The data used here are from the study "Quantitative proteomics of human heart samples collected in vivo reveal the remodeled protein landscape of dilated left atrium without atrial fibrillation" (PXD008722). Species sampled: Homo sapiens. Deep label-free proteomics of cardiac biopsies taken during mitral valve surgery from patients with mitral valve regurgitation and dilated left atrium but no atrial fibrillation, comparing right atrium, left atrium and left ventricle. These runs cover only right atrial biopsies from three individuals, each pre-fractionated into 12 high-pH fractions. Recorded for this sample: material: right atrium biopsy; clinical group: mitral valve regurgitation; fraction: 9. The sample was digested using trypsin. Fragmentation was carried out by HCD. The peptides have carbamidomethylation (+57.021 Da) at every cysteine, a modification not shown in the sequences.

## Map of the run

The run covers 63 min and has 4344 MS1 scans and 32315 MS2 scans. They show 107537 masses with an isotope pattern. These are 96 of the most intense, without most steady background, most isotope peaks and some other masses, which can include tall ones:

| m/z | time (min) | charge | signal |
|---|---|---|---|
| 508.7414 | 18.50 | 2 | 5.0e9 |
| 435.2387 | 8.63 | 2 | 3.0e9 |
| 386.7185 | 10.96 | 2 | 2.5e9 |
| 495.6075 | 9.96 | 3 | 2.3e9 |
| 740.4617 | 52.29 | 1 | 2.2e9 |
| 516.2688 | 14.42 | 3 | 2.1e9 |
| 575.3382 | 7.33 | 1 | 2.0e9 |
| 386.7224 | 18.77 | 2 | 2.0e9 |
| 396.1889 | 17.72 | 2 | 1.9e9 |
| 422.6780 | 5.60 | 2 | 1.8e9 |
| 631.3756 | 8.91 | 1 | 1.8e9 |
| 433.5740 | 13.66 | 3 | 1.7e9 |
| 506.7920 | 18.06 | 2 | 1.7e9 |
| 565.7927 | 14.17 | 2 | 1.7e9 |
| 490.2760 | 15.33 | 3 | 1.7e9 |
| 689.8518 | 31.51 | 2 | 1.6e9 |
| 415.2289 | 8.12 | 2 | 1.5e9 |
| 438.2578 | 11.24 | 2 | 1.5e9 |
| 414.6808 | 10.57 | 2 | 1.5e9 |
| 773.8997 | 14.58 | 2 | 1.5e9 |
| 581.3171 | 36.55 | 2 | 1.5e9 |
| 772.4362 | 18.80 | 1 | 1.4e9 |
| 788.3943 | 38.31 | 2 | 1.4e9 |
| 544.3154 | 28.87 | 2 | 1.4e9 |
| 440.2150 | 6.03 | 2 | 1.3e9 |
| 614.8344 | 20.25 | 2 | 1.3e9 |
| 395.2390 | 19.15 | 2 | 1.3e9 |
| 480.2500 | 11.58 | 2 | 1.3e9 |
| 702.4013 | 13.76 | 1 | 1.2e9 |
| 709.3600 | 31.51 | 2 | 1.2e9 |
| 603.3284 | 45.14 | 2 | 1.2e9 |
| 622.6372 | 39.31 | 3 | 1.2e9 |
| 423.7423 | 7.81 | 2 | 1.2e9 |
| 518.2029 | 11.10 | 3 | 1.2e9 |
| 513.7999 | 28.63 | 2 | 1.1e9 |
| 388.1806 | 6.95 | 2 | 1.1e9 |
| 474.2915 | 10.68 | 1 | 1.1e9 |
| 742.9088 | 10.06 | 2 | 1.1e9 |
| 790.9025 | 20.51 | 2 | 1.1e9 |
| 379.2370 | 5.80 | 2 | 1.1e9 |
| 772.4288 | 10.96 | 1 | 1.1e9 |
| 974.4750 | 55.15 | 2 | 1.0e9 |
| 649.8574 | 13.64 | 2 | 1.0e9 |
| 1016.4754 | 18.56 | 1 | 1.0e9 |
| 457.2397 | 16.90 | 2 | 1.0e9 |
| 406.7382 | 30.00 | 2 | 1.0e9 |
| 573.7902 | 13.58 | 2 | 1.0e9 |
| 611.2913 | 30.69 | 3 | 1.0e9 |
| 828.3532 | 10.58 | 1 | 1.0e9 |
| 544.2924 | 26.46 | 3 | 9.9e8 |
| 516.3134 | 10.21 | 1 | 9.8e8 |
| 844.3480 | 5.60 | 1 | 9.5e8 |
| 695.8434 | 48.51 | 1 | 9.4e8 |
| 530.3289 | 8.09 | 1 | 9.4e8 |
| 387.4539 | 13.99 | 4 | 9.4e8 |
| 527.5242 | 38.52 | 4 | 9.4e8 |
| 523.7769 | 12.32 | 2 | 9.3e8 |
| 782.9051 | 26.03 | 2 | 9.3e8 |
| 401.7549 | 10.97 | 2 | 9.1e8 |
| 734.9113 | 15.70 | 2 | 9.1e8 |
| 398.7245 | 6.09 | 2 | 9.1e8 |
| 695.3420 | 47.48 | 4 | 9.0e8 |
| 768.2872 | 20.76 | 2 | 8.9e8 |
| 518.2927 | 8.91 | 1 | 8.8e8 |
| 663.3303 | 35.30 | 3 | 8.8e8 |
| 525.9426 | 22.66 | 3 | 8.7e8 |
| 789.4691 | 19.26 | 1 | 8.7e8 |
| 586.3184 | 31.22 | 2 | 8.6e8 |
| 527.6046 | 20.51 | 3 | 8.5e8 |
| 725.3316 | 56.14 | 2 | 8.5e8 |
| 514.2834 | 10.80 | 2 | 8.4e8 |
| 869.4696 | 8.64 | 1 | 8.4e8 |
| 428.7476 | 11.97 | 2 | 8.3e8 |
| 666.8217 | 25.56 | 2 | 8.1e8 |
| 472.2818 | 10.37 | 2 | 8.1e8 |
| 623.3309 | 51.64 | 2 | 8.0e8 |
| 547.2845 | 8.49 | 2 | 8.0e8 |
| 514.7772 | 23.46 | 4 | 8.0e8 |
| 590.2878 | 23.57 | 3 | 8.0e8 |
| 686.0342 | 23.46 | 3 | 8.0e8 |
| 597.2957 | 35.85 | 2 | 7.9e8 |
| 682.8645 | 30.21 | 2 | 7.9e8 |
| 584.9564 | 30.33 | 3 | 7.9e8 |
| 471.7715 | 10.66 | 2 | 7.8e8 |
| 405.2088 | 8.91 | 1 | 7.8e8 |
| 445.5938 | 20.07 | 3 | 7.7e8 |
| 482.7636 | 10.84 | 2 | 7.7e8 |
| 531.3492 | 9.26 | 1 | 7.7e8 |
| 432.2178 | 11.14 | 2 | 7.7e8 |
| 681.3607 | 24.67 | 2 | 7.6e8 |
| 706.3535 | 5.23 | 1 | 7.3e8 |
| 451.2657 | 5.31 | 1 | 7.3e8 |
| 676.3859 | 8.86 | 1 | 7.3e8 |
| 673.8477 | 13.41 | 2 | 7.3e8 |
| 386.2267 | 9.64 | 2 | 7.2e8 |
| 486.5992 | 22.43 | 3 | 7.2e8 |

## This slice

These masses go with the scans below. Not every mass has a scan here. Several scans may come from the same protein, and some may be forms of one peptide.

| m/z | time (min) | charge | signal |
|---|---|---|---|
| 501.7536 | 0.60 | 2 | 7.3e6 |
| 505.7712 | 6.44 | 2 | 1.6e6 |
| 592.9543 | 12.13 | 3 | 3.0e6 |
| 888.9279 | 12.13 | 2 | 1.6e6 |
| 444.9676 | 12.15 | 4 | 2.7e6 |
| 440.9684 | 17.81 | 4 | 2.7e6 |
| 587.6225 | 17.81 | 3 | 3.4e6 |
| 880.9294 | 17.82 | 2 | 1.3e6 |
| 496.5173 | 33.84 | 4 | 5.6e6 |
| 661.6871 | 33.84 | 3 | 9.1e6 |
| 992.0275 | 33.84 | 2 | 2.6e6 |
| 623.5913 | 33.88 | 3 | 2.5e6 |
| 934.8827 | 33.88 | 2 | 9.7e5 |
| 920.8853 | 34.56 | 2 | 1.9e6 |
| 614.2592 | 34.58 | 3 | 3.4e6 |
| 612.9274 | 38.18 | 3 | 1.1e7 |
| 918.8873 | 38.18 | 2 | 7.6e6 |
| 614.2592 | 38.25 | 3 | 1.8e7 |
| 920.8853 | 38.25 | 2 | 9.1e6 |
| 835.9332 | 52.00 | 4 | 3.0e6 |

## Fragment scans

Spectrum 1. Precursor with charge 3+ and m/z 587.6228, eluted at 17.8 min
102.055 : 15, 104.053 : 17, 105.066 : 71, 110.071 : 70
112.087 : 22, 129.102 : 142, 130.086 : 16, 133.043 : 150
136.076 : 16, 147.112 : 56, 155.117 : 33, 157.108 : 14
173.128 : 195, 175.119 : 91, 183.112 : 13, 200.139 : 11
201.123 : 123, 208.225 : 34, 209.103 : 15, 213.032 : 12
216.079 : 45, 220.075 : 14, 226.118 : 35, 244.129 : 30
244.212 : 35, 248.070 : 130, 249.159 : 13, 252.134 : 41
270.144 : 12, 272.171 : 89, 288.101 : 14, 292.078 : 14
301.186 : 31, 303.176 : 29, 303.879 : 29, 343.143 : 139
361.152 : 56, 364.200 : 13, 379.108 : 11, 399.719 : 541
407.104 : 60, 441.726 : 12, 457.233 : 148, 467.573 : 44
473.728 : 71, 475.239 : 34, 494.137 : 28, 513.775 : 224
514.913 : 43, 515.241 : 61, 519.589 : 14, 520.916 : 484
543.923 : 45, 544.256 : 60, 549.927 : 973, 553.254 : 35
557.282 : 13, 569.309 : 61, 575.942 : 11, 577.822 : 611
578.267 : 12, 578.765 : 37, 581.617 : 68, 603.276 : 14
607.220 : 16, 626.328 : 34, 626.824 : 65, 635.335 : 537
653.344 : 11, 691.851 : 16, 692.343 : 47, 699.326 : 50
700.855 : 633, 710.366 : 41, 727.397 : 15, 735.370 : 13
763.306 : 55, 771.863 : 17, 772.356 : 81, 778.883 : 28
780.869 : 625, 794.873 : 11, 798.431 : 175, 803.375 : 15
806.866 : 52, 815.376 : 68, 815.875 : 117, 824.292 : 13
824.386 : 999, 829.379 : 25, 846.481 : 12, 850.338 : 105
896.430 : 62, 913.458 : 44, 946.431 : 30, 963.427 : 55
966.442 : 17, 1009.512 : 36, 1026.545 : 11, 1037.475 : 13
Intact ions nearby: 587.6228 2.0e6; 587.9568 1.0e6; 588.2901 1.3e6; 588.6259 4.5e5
Proposed sequence: ISCMDKLDAGGGQRPR
Probability: 0.99
Fragment annotation: imm(M) = 104.053 | imm(R-NH3) = 112.087 | imm(C(cam)) = 133.043 | y1-H2O = 157.108 | a2 = 173.128 | y1 = 175.119 | b2-H2O = 183.112 | b2 = 201.123 | int. SC-CO = 220.075 | int. DK = 244.129 | int. SC = 248.070 | y2 = 272.171 | int. CM = 292.078 | b3-H2O = 343.143 | b3 = 361.152 | y7(2+) = 364.200 | int. SCM = 379.108 | y8(2+) = 399.719 | int. CMD = 407.104 | y9(2+) = 457.233 | y13(3+) = 467.573 | int. SCMD = 494.137 | y10(2+) = 513.775 | y14(3+) = 520.916 | y15(3+) = 549.927 | y11-NH3(2+) = 569.309 | y11(2+) = 577.822 | p-H2O(3+) = 581.617 | b5 = 607.220 | y12-H2O(2+) = 626.328 | y12-NH3(2+) = 626.824 | y12(2+) = 635.335 | y6-NH3 = 653.344 | y13-H2O(2+) = 691.851 | y13-NH3(2+) = 692.343 | y13(2+) = 700.855 | y7-NH3 = 710.366 | y7 = 727.397 | y14-H2O(2+) = 771.863 | y14-NH3(2+) = 772.356 | y14(2+) = 780.869 | y8 = 798.431 | y15-H2O(2+) = 815.376 | y15-NH3(2+) = 815.875 | y15(2+) = 824.386 | y9-NH3 = 896.430 | y9 = 913.458 | b8 = 963.427 | y10-NH3 = 1009.512 | y10 = 1026.545

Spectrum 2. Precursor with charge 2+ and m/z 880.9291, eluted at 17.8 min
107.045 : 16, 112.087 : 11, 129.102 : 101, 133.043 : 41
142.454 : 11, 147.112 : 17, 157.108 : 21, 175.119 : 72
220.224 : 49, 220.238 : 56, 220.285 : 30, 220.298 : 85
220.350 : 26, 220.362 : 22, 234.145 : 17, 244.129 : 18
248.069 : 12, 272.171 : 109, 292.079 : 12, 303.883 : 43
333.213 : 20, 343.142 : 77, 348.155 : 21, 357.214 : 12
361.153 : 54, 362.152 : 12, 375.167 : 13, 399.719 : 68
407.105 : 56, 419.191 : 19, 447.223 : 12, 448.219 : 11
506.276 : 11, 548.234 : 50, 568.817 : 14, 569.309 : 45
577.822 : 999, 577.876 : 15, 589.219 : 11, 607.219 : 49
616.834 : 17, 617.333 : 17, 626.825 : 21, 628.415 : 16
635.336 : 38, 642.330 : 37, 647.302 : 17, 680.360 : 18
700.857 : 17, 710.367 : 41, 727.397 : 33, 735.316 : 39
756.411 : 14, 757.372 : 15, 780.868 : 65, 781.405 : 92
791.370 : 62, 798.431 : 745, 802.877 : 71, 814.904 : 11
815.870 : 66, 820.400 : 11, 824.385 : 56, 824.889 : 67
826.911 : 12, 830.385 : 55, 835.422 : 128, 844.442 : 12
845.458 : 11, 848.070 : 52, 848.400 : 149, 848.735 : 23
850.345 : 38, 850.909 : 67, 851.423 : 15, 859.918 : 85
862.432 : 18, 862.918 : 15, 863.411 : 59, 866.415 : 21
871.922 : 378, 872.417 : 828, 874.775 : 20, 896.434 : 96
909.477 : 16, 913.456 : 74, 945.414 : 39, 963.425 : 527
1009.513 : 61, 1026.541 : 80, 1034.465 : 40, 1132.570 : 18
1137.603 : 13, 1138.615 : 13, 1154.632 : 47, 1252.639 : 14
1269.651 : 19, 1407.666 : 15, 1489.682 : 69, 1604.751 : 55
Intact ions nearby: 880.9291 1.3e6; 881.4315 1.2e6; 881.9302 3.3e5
Same neutral mass as scan 1, in a different charge state and at about the same time. Shared peaks include that scan's y8(2+), y9, y10, y11(2+), y12(2+), y13(2+), y14(2+) and y15(2+).
Proposed sequence: ISCMDKLDAGGGQRPR
Probability: 0.99
Fragment annotation: imm(R-NH3) = 112.087 | imm(C(cam)) = 133.043 | y1-H2O = 157.108 | y1 = 175.119 | int. DK = 244.129 | int. SC = 248.069 | y2 = 272.171 | int. CM = 292.079 | b3-H2O = 343.142 | int. DKL = 357.214 | b3 = 361.153 | int. MDK = 375.167 | y8(2+) = 399.719 | int. CMD = 407.105 | y11-H2O(2+) = 568.817 | y11-NH3(2+) = 569.309 | y11(2+) = 577.822 | b5 = 607.219 | y12-NH3(2+) = 626.825 | y12(2+) = 635.336 | y13(2+) = 700.857 | y7-NH3 = 710.367 | y7 = 727.397 | b6 = 735.316 | y14(2+) = 780.868 | y8-NH3 = 781.405 | y8 = 798.431 | y15-NH3(2+) = 815.870 | a7 = 820.400 | y15(2+) = 824.385 | y15(2+)+i = 824.889 | b7-H2O = 830.385 | b7 = 848.400 | p-H2O(2+) = 871.922 | p-NH3(2+) = 872.417 | y9-NH3 = 896.434 | y9 = 913.456 | b8-H2O = 945.414 | b8 = 963.425 | y10-NH3 = 1009.513 | y10 = 1026.541 | b9 = 1034.465 | y11-NH3 = 1137.603 | y11-NH3+i = 1138.615 | y11 = 1154.632 | y12-NH3 = 1252.639 | y12 = 1269.651 | b14 = 1489.682

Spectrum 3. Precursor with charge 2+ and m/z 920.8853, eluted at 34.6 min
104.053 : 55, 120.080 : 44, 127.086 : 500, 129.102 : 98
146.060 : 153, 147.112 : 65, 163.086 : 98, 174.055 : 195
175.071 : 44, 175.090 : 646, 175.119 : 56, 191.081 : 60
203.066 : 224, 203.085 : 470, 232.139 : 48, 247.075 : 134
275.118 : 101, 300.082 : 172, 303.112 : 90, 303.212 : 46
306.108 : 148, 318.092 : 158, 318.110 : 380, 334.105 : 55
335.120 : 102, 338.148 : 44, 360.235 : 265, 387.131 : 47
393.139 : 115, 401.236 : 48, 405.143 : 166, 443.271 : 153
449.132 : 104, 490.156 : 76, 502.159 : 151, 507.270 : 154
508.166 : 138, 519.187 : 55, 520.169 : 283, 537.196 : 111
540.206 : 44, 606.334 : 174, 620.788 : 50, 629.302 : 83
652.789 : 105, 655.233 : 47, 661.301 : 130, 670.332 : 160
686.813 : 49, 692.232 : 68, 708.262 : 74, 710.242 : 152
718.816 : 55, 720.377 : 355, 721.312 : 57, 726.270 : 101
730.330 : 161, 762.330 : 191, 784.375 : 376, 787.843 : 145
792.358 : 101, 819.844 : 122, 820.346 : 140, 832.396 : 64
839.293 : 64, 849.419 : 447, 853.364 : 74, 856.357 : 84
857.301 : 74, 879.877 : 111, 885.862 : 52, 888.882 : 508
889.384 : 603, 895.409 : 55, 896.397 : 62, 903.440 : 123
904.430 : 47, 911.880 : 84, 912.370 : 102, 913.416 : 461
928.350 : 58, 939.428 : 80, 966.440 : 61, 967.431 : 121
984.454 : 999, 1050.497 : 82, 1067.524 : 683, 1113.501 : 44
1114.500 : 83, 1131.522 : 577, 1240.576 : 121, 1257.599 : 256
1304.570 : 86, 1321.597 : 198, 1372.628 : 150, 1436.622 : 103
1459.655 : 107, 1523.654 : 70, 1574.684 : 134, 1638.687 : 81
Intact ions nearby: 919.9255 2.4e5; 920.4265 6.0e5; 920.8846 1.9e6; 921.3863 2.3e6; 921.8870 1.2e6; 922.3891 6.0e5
Proposed sequence: AMDSDW[Trp->Kynurenin]FAENYM[Oxidation]GRK
Probability: 0.90
Fragment annotation: imm(M) = 104.053 | imm(F) = 120.080 | y1-H2O = 129.102 | y1 = 147.112 | int. DS-CO = 175.071 | a2 = 175.090 | int. DS = 203.066 | b2 = 203.085 | int. MD = 247.075 | int. DSD-H2O = 300.082 | y2 = 303.212 | int. DW[Trp->Kynurenin] = 306.108 | int. DSD = 318.092 | b3 = 318.110 | int. MDS = 334.105 | int. W[Trp->Kynurenin]F = 338.148 | y3 = 360.235 | b4-H2O = 387.131 | int. SDW[Trp->Kynurenin] = 393.139 | b4 = 405.143 | y4-CH4SO = 443.271 | int. MDSD = 449.132 | b5-H2O = 502.159 | y4 = 507.270 | int. DSDW[Trp->Kynurenin] = 508.166 | b5 = 520.169 | int. SDW[Trp->Kynurenin]F = 540.206 | y5-CH4SO = 606.334 | y10-CH4SO(2+) = 629.302 | y10-NH3(2+) = 652.789 | y10(2+) = 661.301 | y5 = 670.332 | y11-CH4SO(2+) = 686.813 | b6-H2O = 692.232 | b6 = 710.242 | y11(2+) = 718.816 | y6-CH4SO = 720.377 | y12-CH4SO(2+) = 730.330 | y12(2+) = 762.330 | y6 = 784.375 | y13-CH4SO(2+) = 787.843 | y13(2+) = 819.844 | y13(2+)+i = 820.346 | b7-H2O = 839.293 | y7-CH4SO = 849.419 | p-CH4SO(2+) = 888.882 | p-CH4SO(2+)+i = 889.384 | y7-H2O = 895.409 | y7-NH3 = 896.397 | p-H2O(2+) = 911.880 | p-NH3(2+) = 912.370 | y7 = 913.416 | b8 = 928.350 | y8-H2O = 966.440 | y8-NH3 = 967.431 | y8 = 984.454 | y9-CH4SO = 1067.524 | y9-H2O = 1113.501 | y9-NH3 = 1114.500 | y9 = 1131.522 | y10-CH4SO = 1257.599 | y10-NH3 = 1304.570 | y10 = 1321.597 | y11-CH4SO = 1372.628 | y11 = 1436.622 | y12-CH4SO = 1459.655 | y12 = 1523.654 | y13-CH4SO = 1574.684 | y13 = 1638.687

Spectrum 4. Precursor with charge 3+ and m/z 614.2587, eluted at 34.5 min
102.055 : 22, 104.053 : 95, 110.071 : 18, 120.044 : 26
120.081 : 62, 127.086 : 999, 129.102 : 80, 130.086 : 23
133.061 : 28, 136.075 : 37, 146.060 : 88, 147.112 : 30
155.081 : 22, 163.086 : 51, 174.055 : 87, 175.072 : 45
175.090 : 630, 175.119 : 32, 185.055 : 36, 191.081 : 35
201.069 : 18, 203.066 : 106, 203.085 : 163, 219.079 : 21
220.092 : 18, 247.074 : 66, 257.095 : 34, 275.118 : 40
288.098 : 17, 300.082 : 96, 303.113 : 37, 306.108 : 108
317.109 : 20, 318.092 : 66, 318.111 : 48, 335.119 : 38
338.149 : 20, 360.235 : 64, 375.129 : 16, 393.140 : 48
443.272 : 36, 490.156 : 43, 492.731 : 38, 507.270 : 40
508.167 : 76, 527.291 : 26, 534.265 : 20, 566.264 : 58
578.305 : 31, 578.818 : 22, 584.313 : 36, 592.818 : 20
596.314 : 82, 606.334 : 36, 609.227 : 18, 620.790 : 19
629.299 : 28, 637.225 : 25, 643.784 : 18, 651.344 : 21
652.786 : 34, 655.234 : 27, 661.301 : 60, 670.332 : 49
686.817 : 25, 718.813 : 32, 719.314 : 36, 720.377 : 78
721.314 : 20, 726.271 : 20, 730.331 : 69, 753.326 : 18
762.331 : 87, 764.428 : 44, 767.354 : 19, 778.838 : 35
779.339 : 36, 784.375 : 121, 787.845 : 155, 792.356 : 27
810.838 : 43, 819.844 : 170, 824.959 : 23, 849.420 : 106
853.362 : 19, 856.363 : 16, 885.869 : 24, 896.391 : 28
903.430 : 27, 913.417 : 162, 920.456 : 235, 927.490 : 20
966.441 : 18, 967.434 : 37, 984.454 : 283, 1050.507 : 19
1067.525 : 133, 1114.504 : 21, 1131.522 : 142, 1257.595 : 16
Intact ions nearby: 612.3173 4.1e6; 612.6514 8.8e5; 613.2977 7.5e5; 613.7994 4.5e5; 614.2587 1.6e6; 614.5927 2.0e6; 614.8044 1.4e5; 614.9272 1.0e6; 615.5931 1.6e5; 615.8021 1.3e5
The same neutral mass as scan 3, at another charge and at about the same time. Recurring here: that scan's y6, y7, y8, y9, y10(2+), y11(2+), y12(2+) and y13(2+).
Proposed sequence: AMDSDW[Trp->Kynurenin]FAENYM[Oxidation]GRK
Probability: 0.90
Fragment annotation: imm(E) = 102.055 | imm(M) = 104.053 | imm(F) = 120.081 | y1-H2O = 129.102 | y1-NH3 = 130.086 | imm(Y) = 136.075 | y1 = 147.112 | a2 = 175.090 | b2 = 203.085 | int. DSD-H2O = 300.082 | int. DSD = 318.092 | b3 = 318.111 | y3 = 360.235 | int. SDW[Trp->Kynurenin]-H2O = 375.129 | int. SDW[Trp->Kynurenin] = 393.140 | y4-CH4SO = 443.272 | y8(2+) = 492.731 | y4 = 507.270 | int. DSDW[Trp->Kynurenin] = 508.167 | y9-CH4SO(2+) = 534.265 | y9(2+) = 566.264 | y5-CH4SO = 606.334 | y10-CH4SO(2+) = 629.299 | y10-NH3(2+) = 652.786 | y10(2+) = 661.301 | y5 = 670.332 | y11-CH4SO(2+) = 686.817 | y11(2+) = 718.813 | y11(2+)+i = 719.314 | y6-CH4SO = 720.377 | y12-CH4SO(2+) = 730.331 | y12-H2O(2+) = 753.326 | y12(2+) = 762.331 | y6-NH3 = 767.354 | y6 = 784.375 | y13-CH4SO(2+) = 787.845 | y13-H2O(2+) = 810.838 | y13(2+) = 819.844 | y7-CH4SO = 849.420 | y7-NH3 = 896.391 | y7 = 913.417 | y8-CH4SO = 920.456 | y8-H2O = 966.441 | y8-NH3 = 967.434 | y8 = 984.454 | y9-CH4SO = 1067.525 | y9-NH3 = 1114.504 | y9 = 1131.522 | y10-CH4SO = 1257.595

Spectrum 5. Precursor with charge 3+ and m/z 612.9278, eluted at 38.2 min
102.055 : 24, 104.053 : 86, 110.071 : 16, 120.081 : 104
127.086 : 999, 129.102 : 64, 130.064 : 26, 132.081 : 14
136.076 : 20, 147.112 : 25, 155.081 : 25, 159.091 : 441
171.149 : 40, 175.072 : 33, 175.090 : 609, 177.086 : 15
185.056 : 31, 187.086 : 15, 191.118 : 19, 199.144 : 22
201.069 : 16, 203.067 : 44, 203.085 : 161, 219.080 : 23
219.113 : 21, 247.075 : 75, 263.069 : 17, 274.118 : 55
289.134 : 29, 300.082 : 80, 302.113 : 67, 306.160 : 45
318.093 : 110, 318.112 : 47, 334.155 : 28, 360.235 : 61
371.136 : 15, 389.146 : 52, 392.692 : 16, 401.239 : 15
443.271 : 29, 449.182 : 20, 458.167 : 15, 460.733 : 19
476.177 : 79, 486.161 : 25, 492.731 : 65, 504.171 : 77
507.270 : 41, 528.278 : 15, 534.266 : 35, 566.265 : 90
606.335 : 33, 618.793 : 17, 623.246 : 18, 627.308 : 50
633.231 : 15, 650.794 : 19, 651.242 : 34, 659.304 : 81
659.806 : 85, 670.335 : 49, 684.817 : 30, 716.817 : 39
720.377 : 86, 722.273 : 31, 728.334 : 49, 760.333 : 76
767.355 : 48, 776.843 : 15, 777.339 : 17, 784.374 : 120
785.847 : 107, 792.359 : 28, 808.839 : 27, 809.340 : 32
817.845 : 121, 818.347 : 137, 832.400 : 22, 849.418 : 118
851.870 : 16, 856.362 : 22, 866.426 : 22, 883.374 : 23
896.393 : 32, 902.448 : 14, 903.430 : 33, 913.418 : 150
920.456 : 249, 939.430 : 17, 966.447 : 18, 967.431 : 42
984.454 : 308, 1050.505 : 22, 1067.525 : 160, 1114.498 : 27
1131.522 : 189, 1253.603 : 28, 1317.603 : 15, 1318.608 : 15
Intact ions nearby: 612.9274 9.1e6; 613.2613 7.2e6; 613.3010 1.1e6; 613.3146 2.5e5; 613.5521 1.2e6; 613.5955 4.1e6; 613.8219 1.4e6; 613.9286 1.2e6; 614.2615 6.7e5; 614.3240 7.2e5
Against scan 4, the neutral mass is about 3.99 Da lighter. The peaks in common include that scan's y4, y5, y6, y7, y8, y8(2+), y9 and y9(2+). Moved by the same mass, divided by the ion's charge: that scan's y10(2+) to 659.304, y11(2+) to 716.817, y12(2+) to 760.333, y13(2+) to 817.845.
Proposed sequence: AMDSDWFAENYM[Oxidation]GRK
Probability: 0.99
Fragment annotation: imm(E) = 102.055 | imm(M) = 104.053 | imm(F) = 120.081 | y1-H2O = 129.102 | imm(Y) = 136.076 | y1 = 147.112 | imm(W) = 159.091 | int. DS-CO = 175.072 | a2 = 175.090 | int. DS-H2O = 185.056 | int. FA-CO = 191.118 | int. DS = 203.067 | b2 = 203.085 | int. MD-CO = 219.080 | int. FA = 219.113 | int. MD = 247.075 | int. DW-CO = 274.118 | int. DSD-H2O = 300.082 | int. DW = 302.113 | int. WF-CO = 306.160 | int. DSD = 318.093 | b3 = 318.112 | int. WF = 334.155 | y3 = 360.235 | int. SDW-H2O = 371.136 | int. SDW = 389.146 | y6(2+) = 392.692 | y4-CH4SO = 443.271 | int. DWF = 449.182 | y8-CH4SO(2+) = 460.733 | y8(2+) = 492.731 | int. DSDW = 504.171 | y4 = 507.270 | y9-CH4SO(2+) = 534.266 | y9(2+) = 566.265 | y5-CH4SO = 606.335 | y10-CH4SO(2+) = 627.308 | y10-NH3(2+) = 650.794 | y10(2+) = 659.304 | y10(2+)+i = 659.806 | y5 = 670.335 | y11-CH4SO(2+) = 684.817 | y11(2+) = 716.817 | y6-CH4SO = 720.377 | y12-CH4SO(2+) = 728.334 | y12(2+) = 760.333 | y6-NH3 = 767.355 | y6 = 784.374 | y13-CH4SO(2+) = 785.847 | y13-H2O(2+) = 808.839 | y13-NH3(2+) = 809.340 | y13(2+) = 817.845 | y13(2+)+i = 818.347 | y7-CH4SO = 849.418 | y14(2+) = 883.374 | y7-NH3 = 896.393 | y7 = 913.418 | y8-CH4SO = 920.456 | y8-H2O = 966.447 | y8-NH3 = 967.431 | y8 = 984.454 | y9-CH4SO = 1067.525 | y9-NH3 = 1114.498 | y9 = 1131.522 | y10-CH4SO = 1253.603 | y10 = 1317.603 | y10+i = 1318.608

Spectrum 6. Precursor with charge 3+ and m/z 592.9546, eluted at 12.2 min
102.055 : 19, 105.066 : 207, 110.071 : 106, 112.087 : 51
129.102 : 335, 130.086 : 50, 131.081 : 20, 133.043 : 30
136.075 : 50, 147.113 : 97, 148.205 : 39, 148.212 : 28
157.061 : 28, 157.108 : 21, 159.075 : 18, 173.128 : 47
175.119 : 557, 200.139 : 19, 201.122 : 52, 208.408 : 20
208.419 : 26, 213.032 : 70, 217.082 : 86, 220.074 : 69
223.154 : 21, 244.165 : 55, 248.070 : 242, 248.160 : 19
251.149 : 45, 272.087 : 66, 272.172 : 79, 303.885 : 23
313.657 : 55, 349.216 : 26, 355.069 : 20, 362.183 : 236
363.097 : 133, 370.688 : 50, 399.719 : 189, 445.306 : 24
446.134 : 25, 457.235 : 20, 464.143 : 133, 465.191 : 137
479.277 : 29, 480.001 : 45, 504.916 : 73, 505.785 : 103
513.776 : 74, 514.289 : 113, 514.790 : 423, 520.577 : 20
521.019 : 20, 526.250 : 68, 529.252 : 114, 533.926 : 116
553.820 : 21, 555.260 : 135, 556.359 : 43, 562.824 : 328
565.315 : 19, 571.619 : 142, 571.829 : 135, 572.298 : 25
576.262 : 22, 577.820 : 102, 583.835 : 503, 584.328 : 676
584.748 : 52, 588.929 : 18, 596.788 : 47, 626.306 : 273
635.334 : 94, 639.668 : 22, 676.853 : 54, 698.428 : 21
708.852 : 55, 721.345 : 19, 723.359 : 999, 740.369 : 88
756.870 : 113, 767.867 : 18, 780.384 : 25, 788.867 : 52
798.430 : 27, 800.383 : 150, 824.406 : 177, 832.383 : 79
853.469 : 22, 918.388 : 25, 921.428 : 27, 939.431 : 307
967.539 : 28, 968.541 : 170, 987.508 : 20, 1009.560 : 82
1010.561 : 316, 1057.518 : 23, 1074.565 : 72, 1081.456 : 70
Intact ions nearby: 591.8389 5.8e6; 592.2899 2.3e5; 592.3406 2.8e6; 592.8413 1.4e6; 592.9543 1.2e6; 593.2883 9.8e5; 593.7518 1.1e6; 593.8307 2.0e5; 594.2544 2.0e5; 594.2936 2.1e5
Compared with scan 1, this peptide measures about 16.00 Da heavier. Shared peaks include scan 1's y1, y2, y8, y8(2+), y9(2+), y10(2+), y11(2+) and y12(2+). Moved by the same mass, divided by the ion's charge: scan 1's y13(2+) to 708.852, y14(2+) to 788.867, y14(3+) to 526.250, y15(2+) to 832.383, y15(3+) to 555.260.
Proposed sequence: ISCM[Oxidation]DKLDAGGGQRPR
Probability: 0.90
Fragment annotation: imm(R-NH3) = 112.087 | imm(C(cam)) = 133.043 | y1-H2O = 157.108 | a2 = 173.128 | y1 = 175.119 | b2 = 201.122 | y2 = 272.172 | y8(2+) = 399.719 | y9(2+) = 457.235 | y10(2+) = 513.776 | y14(3+) = 526.250 | y15(3+) = 555.260 | p-CH4SO(3+) = 571.619 | y11(2+) = 577.820 | y12(2+) = 635.334 | y13-CH4SO(2+) = 676.853 | y13(2+) = 708.852 | y14-CH4SO(2+) = 756.870 | y14(2+) = 788.867 | y8 = 798.430 | y15-CH4SO(2+) = 800.383 | y15(2+) = 832.383
Probably co-isolated: SCDTPPPCPR, charge 2, m/z 593.75; its peaks: b2 = 248.070 | b3 = 363.097 | b4 = 464.143 | y4 = 529.252 | y5 = 626.306 | y6 = 723.359 | y7 = 824.406 | y8 = 939.431

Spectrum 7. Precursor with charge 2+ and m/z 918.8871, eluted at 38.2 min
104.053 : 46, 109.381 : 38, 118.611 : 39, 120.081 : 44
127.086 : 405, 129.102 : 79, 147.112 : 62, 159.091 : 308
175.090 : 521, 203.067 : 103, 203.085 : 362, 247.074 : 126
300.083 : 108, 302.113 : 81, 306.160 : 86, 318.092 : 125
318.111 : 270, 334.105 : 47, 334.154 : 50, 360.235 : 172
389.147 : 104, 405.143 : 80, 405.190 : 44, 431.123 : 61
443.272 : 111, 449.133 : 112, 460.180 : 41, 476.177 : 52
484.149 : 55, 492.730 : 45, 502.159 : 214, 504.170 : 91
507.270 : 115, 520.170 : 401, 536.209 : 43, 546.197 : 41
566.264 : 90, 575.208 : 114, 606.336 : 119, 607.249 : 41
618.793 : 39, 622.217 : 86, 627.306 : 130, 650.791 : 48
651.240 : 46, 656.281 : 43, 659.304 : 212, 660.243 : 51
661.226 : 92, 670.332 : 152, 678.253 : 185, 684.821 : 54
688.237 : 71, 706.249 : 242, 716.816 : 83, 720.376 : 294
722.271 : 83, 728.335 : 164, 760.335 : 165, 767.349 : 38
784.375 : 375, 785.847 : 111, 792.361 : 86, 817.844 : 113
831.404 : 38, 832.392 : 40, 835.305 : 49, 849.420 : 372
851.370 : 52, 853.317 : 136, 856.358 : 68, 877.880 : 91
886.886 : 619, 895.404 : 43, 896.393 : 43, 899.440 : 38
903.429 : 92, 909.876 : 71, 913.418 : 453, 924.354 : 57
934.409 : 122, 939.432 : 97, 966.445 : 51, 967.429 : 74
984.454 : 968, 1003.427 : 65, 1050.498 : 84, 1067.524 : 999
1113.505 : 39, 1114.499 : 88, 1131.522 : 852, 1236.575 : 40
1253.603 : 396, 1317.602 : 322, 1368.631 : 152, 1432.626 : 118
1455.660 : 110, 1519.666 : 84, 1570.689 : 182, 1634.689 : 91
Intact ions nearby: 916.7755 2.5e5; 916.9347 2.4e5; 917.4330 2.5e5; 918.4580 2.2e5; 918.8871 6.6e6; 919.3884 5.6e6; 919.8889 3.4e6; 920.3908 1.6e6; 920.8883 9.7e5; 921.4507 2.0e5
The same neutral mass as scan 5, at another charge and at about the same time. The peaks in common include scan 5's y8(2+), y9, y9(2+), y10, y10(2+), y11(2+), y12(2+) and y13(2+).
Proposed sequence: AMDSDWFAENYM[Oxidation]GRK
Probability: 0.99
Fragment annotation: imm(M) = 104.053 | imm(F) = 120.081 | y1-H2O = 129.102 | y1 = 147.112 | imm(W) = 159.091 | a2 = 175.090 | int. DS = 203.067 | b2 = 203.085 | int. MD = 247.074 | int. DSD-H2O = 300.083 | int. DW = 302.113 | int. WF-CO = 306.160 | int. DSD = 318.092 | b3 = 318.111 | int. MDS = 334.105 | int. WF = 334.154 | y3 = 360.235 | int. SDW = 389.147 | b4 = 405.143 | int. WFA = 405.190 | y4-CH4SO = 443.272 | int. MDSD = 449.133 | y8(2+) = 492.730 | b5-H2O = 502.159 | int. DSDW = 504.170 | y4 = 507.270 | b5 = 520.170 | int. SDWF = 536.209 | y9(2+) = 566.264 | y5-CH4SO = 606.336 | y10-CH4SO(2+) = 627.306 | y10-NH3(2+) = 650.791 | y10(2+) = 659.304 | y5 = 670.332 | a6 = 678.253 | y11-CH4SO(2+) = 684.821 | b6-H2O = 688.237 | b6 = 706.249 | y11(2+) = 716.816 | y6-CH4SO = 720.376 | y12-CH4SO(2+) = 728.335 | y12(2+) = 760.335 | y6-NH3 = 767.349 | y6 = 784.375 | y13-CH4SO(2+) = 785.847 | y13(2+) = 817.844 | b7-H2O = 835.305 | y7-CH4SO = 849.420 | b7 = 853.317 | p-CH4SO(2+) = 886.886 | y7-H2O = 895.404 | y7-NH3 = 896.393 | p-H2O(2+) = 909.876 | y7 = 913.418 | b8 = 924.354 | y8-H2O = 966.445 | y8-NH3 = 967.429 | y8 = 984.454 | y9-CH4SO = 1067.524 | y9-H2O = 1113.505 | y9-NH3 = 1114.499 | y9 = 1131.522 | y10-CH4SO = 1253.603 | y10 = 1317.602 | y11-CH4SO = 1368.631 | y11 = 1432.626 | y12-CH4SO = 1455.660 | y12 = 1519.666 | y13-CH4SO = 1570.689 | y13 = 1634.689

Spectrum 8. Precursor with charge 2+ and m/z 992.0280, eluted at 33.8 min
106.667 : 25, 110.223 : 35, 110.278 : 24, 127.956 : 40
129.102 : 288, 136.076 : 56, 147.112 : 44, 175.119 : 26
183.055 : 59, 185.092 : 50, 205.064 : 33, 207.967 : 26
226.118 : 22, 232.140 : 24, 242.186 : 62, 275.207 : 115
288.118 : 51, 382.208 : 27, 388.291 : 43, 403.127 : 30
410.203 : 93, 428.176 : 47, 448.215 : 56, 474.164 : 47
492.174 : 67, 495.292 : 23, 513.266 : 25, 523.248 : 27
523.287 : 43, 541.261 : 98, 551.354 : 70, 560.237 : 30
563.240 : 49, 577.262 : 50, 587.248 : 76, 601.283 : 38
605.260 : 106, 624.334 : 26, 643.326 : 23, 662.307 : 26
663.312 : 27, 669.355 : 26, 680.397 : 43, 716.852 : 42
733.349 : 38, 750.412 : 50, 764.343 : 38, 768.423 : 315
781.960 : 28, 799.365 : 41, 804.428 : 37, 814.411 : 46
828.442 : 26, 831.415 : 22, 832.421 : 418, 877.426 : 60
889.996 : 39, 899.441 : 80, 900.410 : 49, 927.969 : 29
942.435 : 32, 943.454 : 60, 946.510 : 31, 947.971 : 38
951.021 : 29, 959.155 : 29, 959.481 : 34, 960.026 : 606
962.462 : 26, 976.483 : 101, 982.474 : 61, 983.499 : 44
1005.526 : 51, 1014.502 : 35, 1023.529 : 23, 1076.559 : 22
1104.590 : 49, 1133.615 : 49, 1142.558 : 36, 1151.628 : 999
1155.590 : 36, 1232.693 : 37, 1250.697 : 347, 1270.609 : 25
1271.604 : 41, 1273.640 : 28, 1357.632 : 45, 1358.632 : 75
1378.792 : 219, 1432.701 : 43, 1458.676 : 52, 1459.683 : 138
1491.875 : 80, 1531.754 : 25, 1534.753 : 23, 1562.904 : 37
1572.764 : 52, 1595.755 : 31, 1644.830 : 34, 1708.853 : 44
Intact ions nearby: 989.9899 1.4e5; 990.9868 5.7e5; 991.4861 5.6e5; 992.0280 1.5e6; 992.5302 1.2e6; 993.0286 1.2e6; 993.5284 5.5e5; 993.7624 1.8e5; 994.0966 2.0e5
Proposed sequence: GM[Oxidation]SEALKVPSSTVEYLKK
Probability: 0.99
Fragment annotation: y1-H2O = 129.102 | imm(Y) = 136.076 | y1 = 147.112 | int. PS = 185.092 | b2 = 205.064 | int. LK = 242.186 | y2 = 275.207 | int. SEA = 288.118 | y3 = 388.291 | b4-H2O = 403.127 | b5-CH4SO = 428.176 | b5-H2O = 474.164 | b5 = 492.174 | b6-CH4SO = 541.261 | y4 = 551.354 | a6 = 577.262 | b6-H2O = 587.248 | int. PSSTVE = 601.283 | b6 = 605.260 | b13-H2O(2+) = 643.326 | b7-CH4SO = 669.355 | y5 = 680.397 | b14(2+) = 716.852 | b7 = 733.349 | b8-CH4SO = 768.423 | y14(2+) = 781.960 | a8 = 804.428 | b8-H2O = 814.411 | b8 = 832.421 | y16(2+) = 889.996 | p-CH4SO(2+) = 960.026 | y10-H2O = 1133.615 | y10 = 1151.628 | y11-H2O = 1232.693 | y11 = 1250.697 | y12 = 1378.792 | b14 = 1432.701 | y13 = 1491.875 | b15-CH4SO = 1531.754 | y14 = 1562.904 | b15 = 1595.755 | b16 = 1708.853

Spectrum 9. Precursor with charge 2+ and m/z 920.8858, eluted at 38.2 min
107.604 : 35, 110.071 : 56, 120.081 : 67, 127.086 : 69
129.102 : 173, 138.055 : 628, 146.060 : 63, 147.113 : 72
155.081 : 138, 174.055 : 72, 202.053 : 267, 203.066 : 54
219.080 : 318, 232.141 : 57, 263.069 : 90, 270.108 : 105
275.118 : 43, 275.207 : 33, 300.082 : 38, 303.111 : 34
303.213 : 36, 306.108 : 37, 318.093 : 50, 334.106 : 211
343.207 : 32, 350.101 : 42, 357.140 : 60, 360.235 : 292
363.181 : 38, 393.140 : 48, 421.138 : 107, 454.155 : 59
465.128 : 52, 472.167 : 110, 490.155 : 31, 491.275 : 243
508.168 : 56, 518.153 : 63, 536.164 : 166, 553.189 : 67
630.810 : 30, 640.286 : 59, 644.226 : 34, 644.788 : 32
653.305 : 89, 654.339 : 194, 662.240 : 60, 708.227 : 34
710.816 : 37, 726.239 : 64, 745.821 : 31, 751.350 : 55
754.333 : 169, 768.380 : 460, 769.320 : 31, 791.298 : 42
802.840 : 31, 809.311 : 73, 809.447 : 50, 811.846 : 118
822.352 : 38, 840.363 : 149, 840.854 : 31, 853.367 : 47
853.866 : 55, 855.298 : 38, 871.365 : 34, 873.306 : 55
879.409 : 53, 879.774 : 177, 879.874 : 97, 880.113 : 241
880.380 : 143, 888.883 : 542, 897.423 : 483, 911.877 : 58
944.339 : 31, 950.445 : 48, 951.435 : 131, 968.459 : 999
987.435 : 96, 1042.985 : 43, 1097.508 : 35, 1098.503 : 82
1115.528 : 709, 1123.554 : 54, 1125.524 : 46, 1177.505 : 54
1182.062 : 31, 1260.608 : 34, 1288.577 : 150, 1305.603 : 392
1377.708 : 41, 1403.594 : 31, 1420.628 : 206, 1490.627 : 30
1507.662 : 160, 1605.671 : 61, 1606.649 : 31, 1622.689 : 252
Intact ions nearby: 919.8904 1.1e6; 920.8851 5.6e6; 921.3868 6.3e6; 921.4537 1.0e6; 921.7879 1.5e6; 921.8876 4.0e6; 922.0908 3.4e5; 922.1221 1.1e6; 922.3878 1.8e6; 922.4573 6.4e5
The same precursor as scan 3, but 4 min later. A modification may sit on another residue here, which would move the fragments between the two sites. Recurring here: scan 3's y1, y2 and y3.
Proposed sequence: AM[Oxidation]DSDW[Trp->Kynurenin]FAENYMGRK
Probability: 0.90
Fragment annotation: imm(F) = 120.081 | y1-H2O = 129.102 | y1 = 147.113 | b2-CH4SO = 155.081 | int. DS = 203.066 | b2 = 219.080 | int. M[Oxidation]D = 263.069 | b3-CH4SO = 270.108 | int. DSD-H2O = 300.082 | y2 = 303.213 | a3 = 306.108 | int. DSD = 318.093 | b3 = 334.106 | y3-NH3 = 343.207 | int. M[Oxidation]DS = 350.101 | b4-CH4SO = 357.140 | y3 = 360.235 | a4 = 393.140 | b4 = 421.138 | int. M[Oxidation]DSD = 465.128 | b5-CH4SO = 472.167 | y4 = 491.275 | a5 = 508.168 | b5-H2O = 518.153 | b5 = 536.164 | y10-NH3(2+) = 644.788 | y10(2+) = 653.305 | y5 = 654.339 | b6-CH4SO = 662.240 | b6-H2O = 708.227 | y11(2+) = 710.816 | b6 = 726.239 | y12-NH3(2+) = 745.821 | y6-NH3 = 751.350 | y12(2+) = 754.333 | y6 = 768.380 | y13-H2O(2+) = 802.840 | b7-CH4SO = 809.311 | y13(2+) = 811.846 | b7-H2O = 855.298 | b7 = 873.306 | y7-H2O = 879.409 | p-CH4SO(2+) = 888.883 | y7 = 897.423 | p-H2O(2+) = 911.877 | b8 = 944.339 | y8-H2O = 950.445 | y8-NH3 = 951.435 | y8 = 968.459 | y9-H2O = 1097.508 | y9-NH3 = 1098.503 | y9 = 1115.528 | y10-NH3 = 1288.577 | y10 = 1305.603 | y11-NH3 = 1403.594 | y11 = 1420.628 | y12-NH3 = 1490.627 | y12 = 1507.662 | y13-NH3 = 1605.671 | y13 = 1622.689

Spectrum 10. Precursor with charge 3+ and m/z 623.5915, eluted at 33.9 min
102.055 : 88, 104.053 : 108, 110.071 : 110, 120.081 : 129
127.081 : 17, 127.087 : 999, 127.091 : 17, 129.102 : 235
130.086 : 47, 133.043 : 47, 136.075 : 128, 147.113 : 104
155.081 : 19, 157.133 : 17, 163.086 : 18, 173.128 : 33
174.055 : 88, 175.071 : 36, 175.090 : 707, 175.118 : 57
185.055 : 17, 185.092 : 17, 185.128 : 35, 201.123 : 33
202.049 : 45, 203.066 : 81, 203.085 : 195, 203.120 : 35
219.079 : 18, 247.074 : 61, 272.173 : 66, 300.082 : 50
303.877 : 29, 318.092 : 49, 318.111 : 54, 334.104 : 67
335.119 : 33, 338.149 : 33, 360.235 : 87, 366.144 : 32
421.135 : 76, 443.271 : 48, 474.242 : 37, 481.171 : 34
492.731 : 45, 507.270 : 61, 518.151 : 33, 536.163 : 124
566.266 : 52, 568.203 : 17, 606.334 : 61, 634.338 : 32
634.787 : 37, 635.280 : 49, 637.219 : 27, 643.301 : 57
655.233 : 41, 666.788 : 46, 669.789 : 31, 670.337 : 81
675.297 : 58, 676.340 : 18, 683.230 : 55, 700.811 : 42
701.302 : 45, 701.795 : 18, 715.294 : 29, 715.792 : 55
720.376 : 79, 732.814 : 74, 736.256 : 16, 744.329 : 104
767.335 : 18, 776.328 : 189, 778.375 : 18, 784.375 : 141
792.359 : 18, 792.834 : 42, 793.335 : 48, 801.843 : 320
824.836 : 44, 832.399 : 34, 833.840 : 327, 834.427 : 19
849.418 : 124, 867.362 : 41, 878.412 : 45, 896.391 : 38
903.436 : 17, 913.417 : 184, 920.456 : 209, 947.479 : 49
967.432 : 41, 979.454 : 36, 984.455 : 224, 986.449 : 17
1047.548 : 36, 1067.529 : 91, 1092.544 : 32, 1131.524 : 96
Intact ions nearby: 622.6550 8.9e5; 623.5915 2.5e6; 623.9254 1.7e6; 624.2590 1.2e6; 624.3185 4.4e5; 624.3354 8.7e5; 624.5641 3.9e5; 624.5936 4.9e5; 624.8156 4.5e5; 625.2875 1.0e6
Against scan 5, this peptide measures about 31.99 Da heavier. Shared peaks include scan 5's y4, y5, y6, y7, y8, y8(2+), y9 and y9(2+). Moved by the same mass, divided by the ion's charge: scan 5's y10(2+) to 675.297, y11(2+) to 732.814, y12(2+) to 776.328, y13(2+) to 833.840.
Proposed sequence: AMDSDW[Dioxidation]FAENYM[Oxidation]GRK
Probability: 0.90
Fragment annotation: imm(E) = 102.055 | imm(M) = 104.053 | imm(F) = 120.081 | y1-H2O = 129.102 | y1-NH3 = 130.086 | imm(Y) = 136.075 | y1 = 147.113 | int. DS-CO = 175.071 | a2 = 175.090 | int. DS-H2O = 185.055 | int. DS = 203.066 | b2 = 203.085 | int. MD-CO = 219.079 | int. MD = 247.074 | int. DSD-H2O = 300.082 | int. DSD = 318.092 | b3 = 318.111 | int. DW[Dioxidation] = 334.104 | int. W[Dioxidation]F-CO = 338.149 | y3 = 360.235 | int. W[Dioxidation]F = 366.144 | int. SDW[Dioxidation] = 421.135 | y4-CH4SO = 443.271 | int. DW[Dioxidation]F = 481.171 | y8(2+) = 492.731 | y4 = 507.270 | int. DSDW[Dioxidation] = 536.163 | y9(2+) = 566.266 | int. SDW[Dioxidation]F = 568.203 | y5-CH4SO = 606.334 | y10-CH4SO(2+) = 643.301 | y10-NH3(2+) = 666.788 | y5 = 670.337 | y10(2+) = 675.297 | y11-CH4SO(2+) = 700.811 | y6-CH4SO = 720.376 | y11(2+) = 732.814 | y12-CH4SO(2+) = 744.329 | y12(2+) = 776.328 | y6 = 784.375 | y13-CH4SO(2+) = 801.843 | y13-H2O(2+) = 824.836 | y13(2+) = 833.840 | y7-CH4SO = 849.418 | y7-NH3 = 896.391 | y7 = 913.417 | y8-CH4SO = 920.456 | y8-NH3 = 967.432 | y8 = 984.455 | y9-CH4SO = 1067.529 | y9 = 1131.524

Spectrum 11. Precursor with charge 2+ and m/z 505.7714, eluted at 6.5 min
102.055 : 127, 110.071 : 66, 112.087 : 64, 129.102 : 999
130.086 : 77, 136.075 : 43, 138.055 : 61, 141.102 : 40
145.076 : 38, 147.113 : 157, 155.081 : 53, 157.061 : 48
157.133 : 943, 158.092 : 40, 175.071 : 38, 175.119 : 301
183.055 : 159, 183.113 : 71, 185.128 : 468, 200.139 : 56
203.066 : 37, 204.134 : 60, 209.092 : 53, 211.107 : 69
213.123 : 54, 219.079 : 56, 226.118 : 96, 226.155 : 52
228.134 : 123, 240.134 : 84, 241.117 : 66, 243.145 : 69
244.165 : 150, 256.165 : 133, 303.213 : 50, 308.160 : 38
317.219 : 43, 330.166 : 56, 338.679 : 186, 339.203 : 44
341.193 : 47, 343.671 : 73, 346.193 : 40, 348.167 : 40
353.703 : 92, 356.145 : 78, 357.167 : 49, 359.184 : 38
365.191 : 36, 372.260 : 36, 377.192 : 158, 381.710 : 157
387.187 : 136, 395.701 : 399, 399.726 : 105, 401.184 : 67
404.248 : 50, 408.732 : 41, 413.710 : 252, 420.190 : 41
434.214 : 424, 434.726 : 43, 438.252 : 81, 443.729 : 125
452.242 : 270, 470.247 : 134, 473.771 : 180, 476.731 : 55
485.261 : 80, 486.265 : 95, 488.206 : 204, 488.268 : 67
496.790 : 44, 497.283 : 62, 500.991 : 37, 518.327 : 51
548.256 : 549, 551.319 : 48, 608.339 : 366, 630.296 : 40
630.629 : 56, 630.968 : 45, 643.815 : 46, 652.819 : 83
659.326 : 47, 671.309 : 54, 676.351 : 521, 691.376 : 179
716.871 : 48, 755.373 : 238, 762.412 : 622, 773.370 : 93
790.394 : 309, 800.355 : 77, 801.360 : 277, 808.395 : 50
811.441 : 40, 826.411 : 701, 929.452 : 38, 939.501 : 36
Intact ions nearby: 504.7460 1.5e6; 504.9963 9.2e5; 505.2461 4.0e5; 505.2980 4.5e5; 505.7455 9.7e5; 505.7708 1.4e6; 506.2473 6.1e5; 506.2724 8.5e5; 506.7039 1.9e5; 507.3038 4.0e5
Proposed sequence: unknown

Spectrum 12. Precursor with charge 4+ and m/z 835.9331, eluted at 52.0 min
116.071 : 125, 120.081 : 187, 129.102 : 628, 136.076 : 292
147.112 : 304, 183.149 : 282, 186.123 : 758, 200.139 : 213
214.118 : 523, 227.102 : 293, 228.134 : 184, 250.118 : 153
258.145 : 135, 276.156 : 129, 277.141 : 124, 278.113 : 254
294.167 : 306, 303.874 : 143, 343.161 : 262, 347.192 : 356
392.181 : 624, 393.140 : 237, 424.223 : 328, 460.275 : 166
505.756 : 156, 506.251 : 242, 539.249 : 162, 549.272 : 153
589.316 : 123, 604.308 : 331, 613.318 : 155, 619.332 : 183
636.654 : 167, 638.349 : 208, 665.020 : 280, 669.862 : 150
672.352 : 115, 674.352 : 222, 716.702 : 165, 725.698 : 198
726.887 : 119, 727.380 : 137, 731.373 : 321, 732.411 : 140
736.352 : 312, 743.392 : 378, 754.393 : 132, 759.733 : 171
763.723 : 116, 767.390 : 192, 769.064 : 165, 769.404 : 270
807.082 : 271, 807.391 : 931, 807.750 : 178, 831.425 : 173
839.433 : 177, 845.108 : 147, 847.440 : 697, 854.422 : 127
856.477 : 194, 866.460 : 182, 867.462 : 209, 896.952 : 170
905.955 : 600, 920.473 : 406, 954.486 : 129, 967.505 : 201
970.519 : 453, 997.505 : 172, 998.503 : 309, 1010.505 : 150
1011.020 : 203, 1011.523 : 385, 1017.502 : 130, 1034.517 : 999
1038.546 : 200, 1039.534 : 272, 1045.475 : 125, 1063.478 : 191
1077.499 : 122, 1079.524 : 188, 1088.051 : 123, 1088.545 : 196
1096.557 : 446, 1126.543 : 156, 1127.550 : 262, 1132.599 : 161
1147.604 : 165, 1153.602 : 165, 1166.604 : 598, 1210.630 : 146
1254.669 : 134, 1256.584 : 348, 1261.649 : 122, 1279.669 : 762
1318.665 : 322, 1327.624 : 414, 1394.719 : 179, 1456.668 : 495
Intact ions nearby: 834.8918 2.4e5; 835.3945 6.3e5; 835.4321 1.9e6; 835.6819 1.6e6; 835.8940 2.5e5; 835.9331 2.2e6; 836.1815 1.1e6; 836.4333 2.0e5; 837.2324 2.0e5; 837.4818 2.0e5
Proposed sequence: HRPDLIDYSKLNKDDPIGNINLAM[Oxidation]EIAEK picked at isotope +2
Probability: 0.99
Fragment annotation: y1-H2O = 129.102 | imm(Y) = 136.076 | y1 = 147.112 | int. LN-CO = 200.139 | int. LN = 228.134 | y2-H2O = 258.145 | y2 = 276.156 | b2-NH3 = 277.141 | b2 = 294.167 | y3 = 347.192 | int. IDY = 392.181 | b7(2+) = 424.223 | y4 = 460.275 | b8(2+) = 505.756 | b4 = 506.251 | b9(2+) = 549.272 | y5 = 589.316 | b15(3+) = 604.308 | b10(2+) = 613.318 | b5 = 619.332 | b16(3+) = 636.654 | b11(2+) = 669.862 | y6-CH4SO = 672.352 | b17(3+) = 674.352 | b12(2+) = 726.887 | b19(3+) = 731.373 | b6 = 732.411 | y6 = 736.352 | y7-CH4SO = 743.392 | b20(3+) = 769.064 | b20(3+)+i = 769.404 | b21(3+) = 807.082 | y7 = 807.391 | y22(3+) = 831.425 | b14-H2O(2+) = 839.433 | b7 = 847.440 | y8-CH4SO = 856.477 | b15-H2O(2+) = 896.952 | b15(2+) = 905.955 | y8 = 920.473 | b16(2+) = 954.486 | y9-CH4SO = 970.519 | b8 = 1010.505 | b17(2+) = 1011.020 | b17(2+)+i = 1011.523 | y9 = 1034.517 | b18(2+) = 1039.534 | b9-H2O = 1079.524 | b19-NH3(2+) = 1088.051 | b19-NH3(2+)+i = 1088.545 | b19(2+) = 1096.557 | y10 = 1147.604 | y12-CH4SO = 1254.669 | y11 = 1261.649 | y12 = 1318.665

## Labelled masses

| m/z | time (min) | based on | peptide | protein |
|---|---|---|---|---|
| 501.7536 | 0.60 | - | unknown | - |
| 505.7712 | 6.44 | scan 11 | unknown | - |
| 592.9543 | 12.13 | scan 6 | ISCM[Oxidation]DKLDAGGGQRPR | ADO |
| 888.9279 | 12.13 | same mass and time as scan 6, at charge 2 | ISCM[Oxidation]DKLDAGGGQRPR | ADO |
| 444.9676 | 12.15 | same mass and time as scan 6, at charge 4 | ISCM[Oxidation]DKLDAGGGQRPR | ADO |
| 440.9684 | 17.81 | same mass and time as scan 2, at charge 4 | ISCMDKLDAGGGQRPR | ADO |
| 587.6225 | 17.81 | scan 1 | ISCMDKLDAGGGQRPR | ADO |
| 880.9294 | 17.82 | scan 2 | ISCMDKLDAGGGQRPR | ADO |
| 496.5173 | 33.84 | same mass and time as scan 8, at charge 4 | GM[Oxidation]SEALKVPSSTVEYLKK | AAMDC |
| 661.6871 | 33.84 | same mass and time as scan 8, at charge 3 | GM[Oxidation]SEALKVPSSTVEYLKK | AAMDC |
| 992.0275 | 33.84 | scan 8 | GM[Oxidation]SEALKVPSSTVEYLKK | AAMDC |
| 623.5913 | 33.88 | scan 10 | AMDSDW[Dioxidation]FAENYM[Oxidation]GRK | HADHB |
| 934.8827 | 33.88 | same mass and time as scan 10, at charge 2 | AMDSDW[Dioxidation]FAENYM[Oxidation]GRK | HADHB |
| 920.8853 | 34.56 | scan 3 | AMDSDW[Trp->Kynurenin]FAENYM[Oxidation]GRK | HADHB |
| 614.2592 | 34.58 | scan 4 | AMDSDW[Trp->Kynurenin]FAENYM[Oxidation]GRK | HADHB |
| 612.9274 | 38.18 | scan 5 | AMDSDWFAENYM[Oxidation]GRK | HADHB |
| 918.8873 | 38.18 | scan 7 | AMDSDWFAENYM[Oxidation]GRK | HADHB |
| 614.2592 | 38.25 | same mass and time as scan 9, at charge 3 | AM[Oxidation]DSDW[Trp->Kynurenin]FAENYMGRK | HADHB |
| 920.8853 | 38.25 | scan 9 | AM[Oxidation]DSDW[Trp->Kynurenin]FAENYMGRK | HADHB |
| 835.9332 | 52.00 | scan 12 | HRPDLIDYSKLNKDDPIGNINLAM[Oxidation]EIAEK picked at isotope +2 | ACTN2 |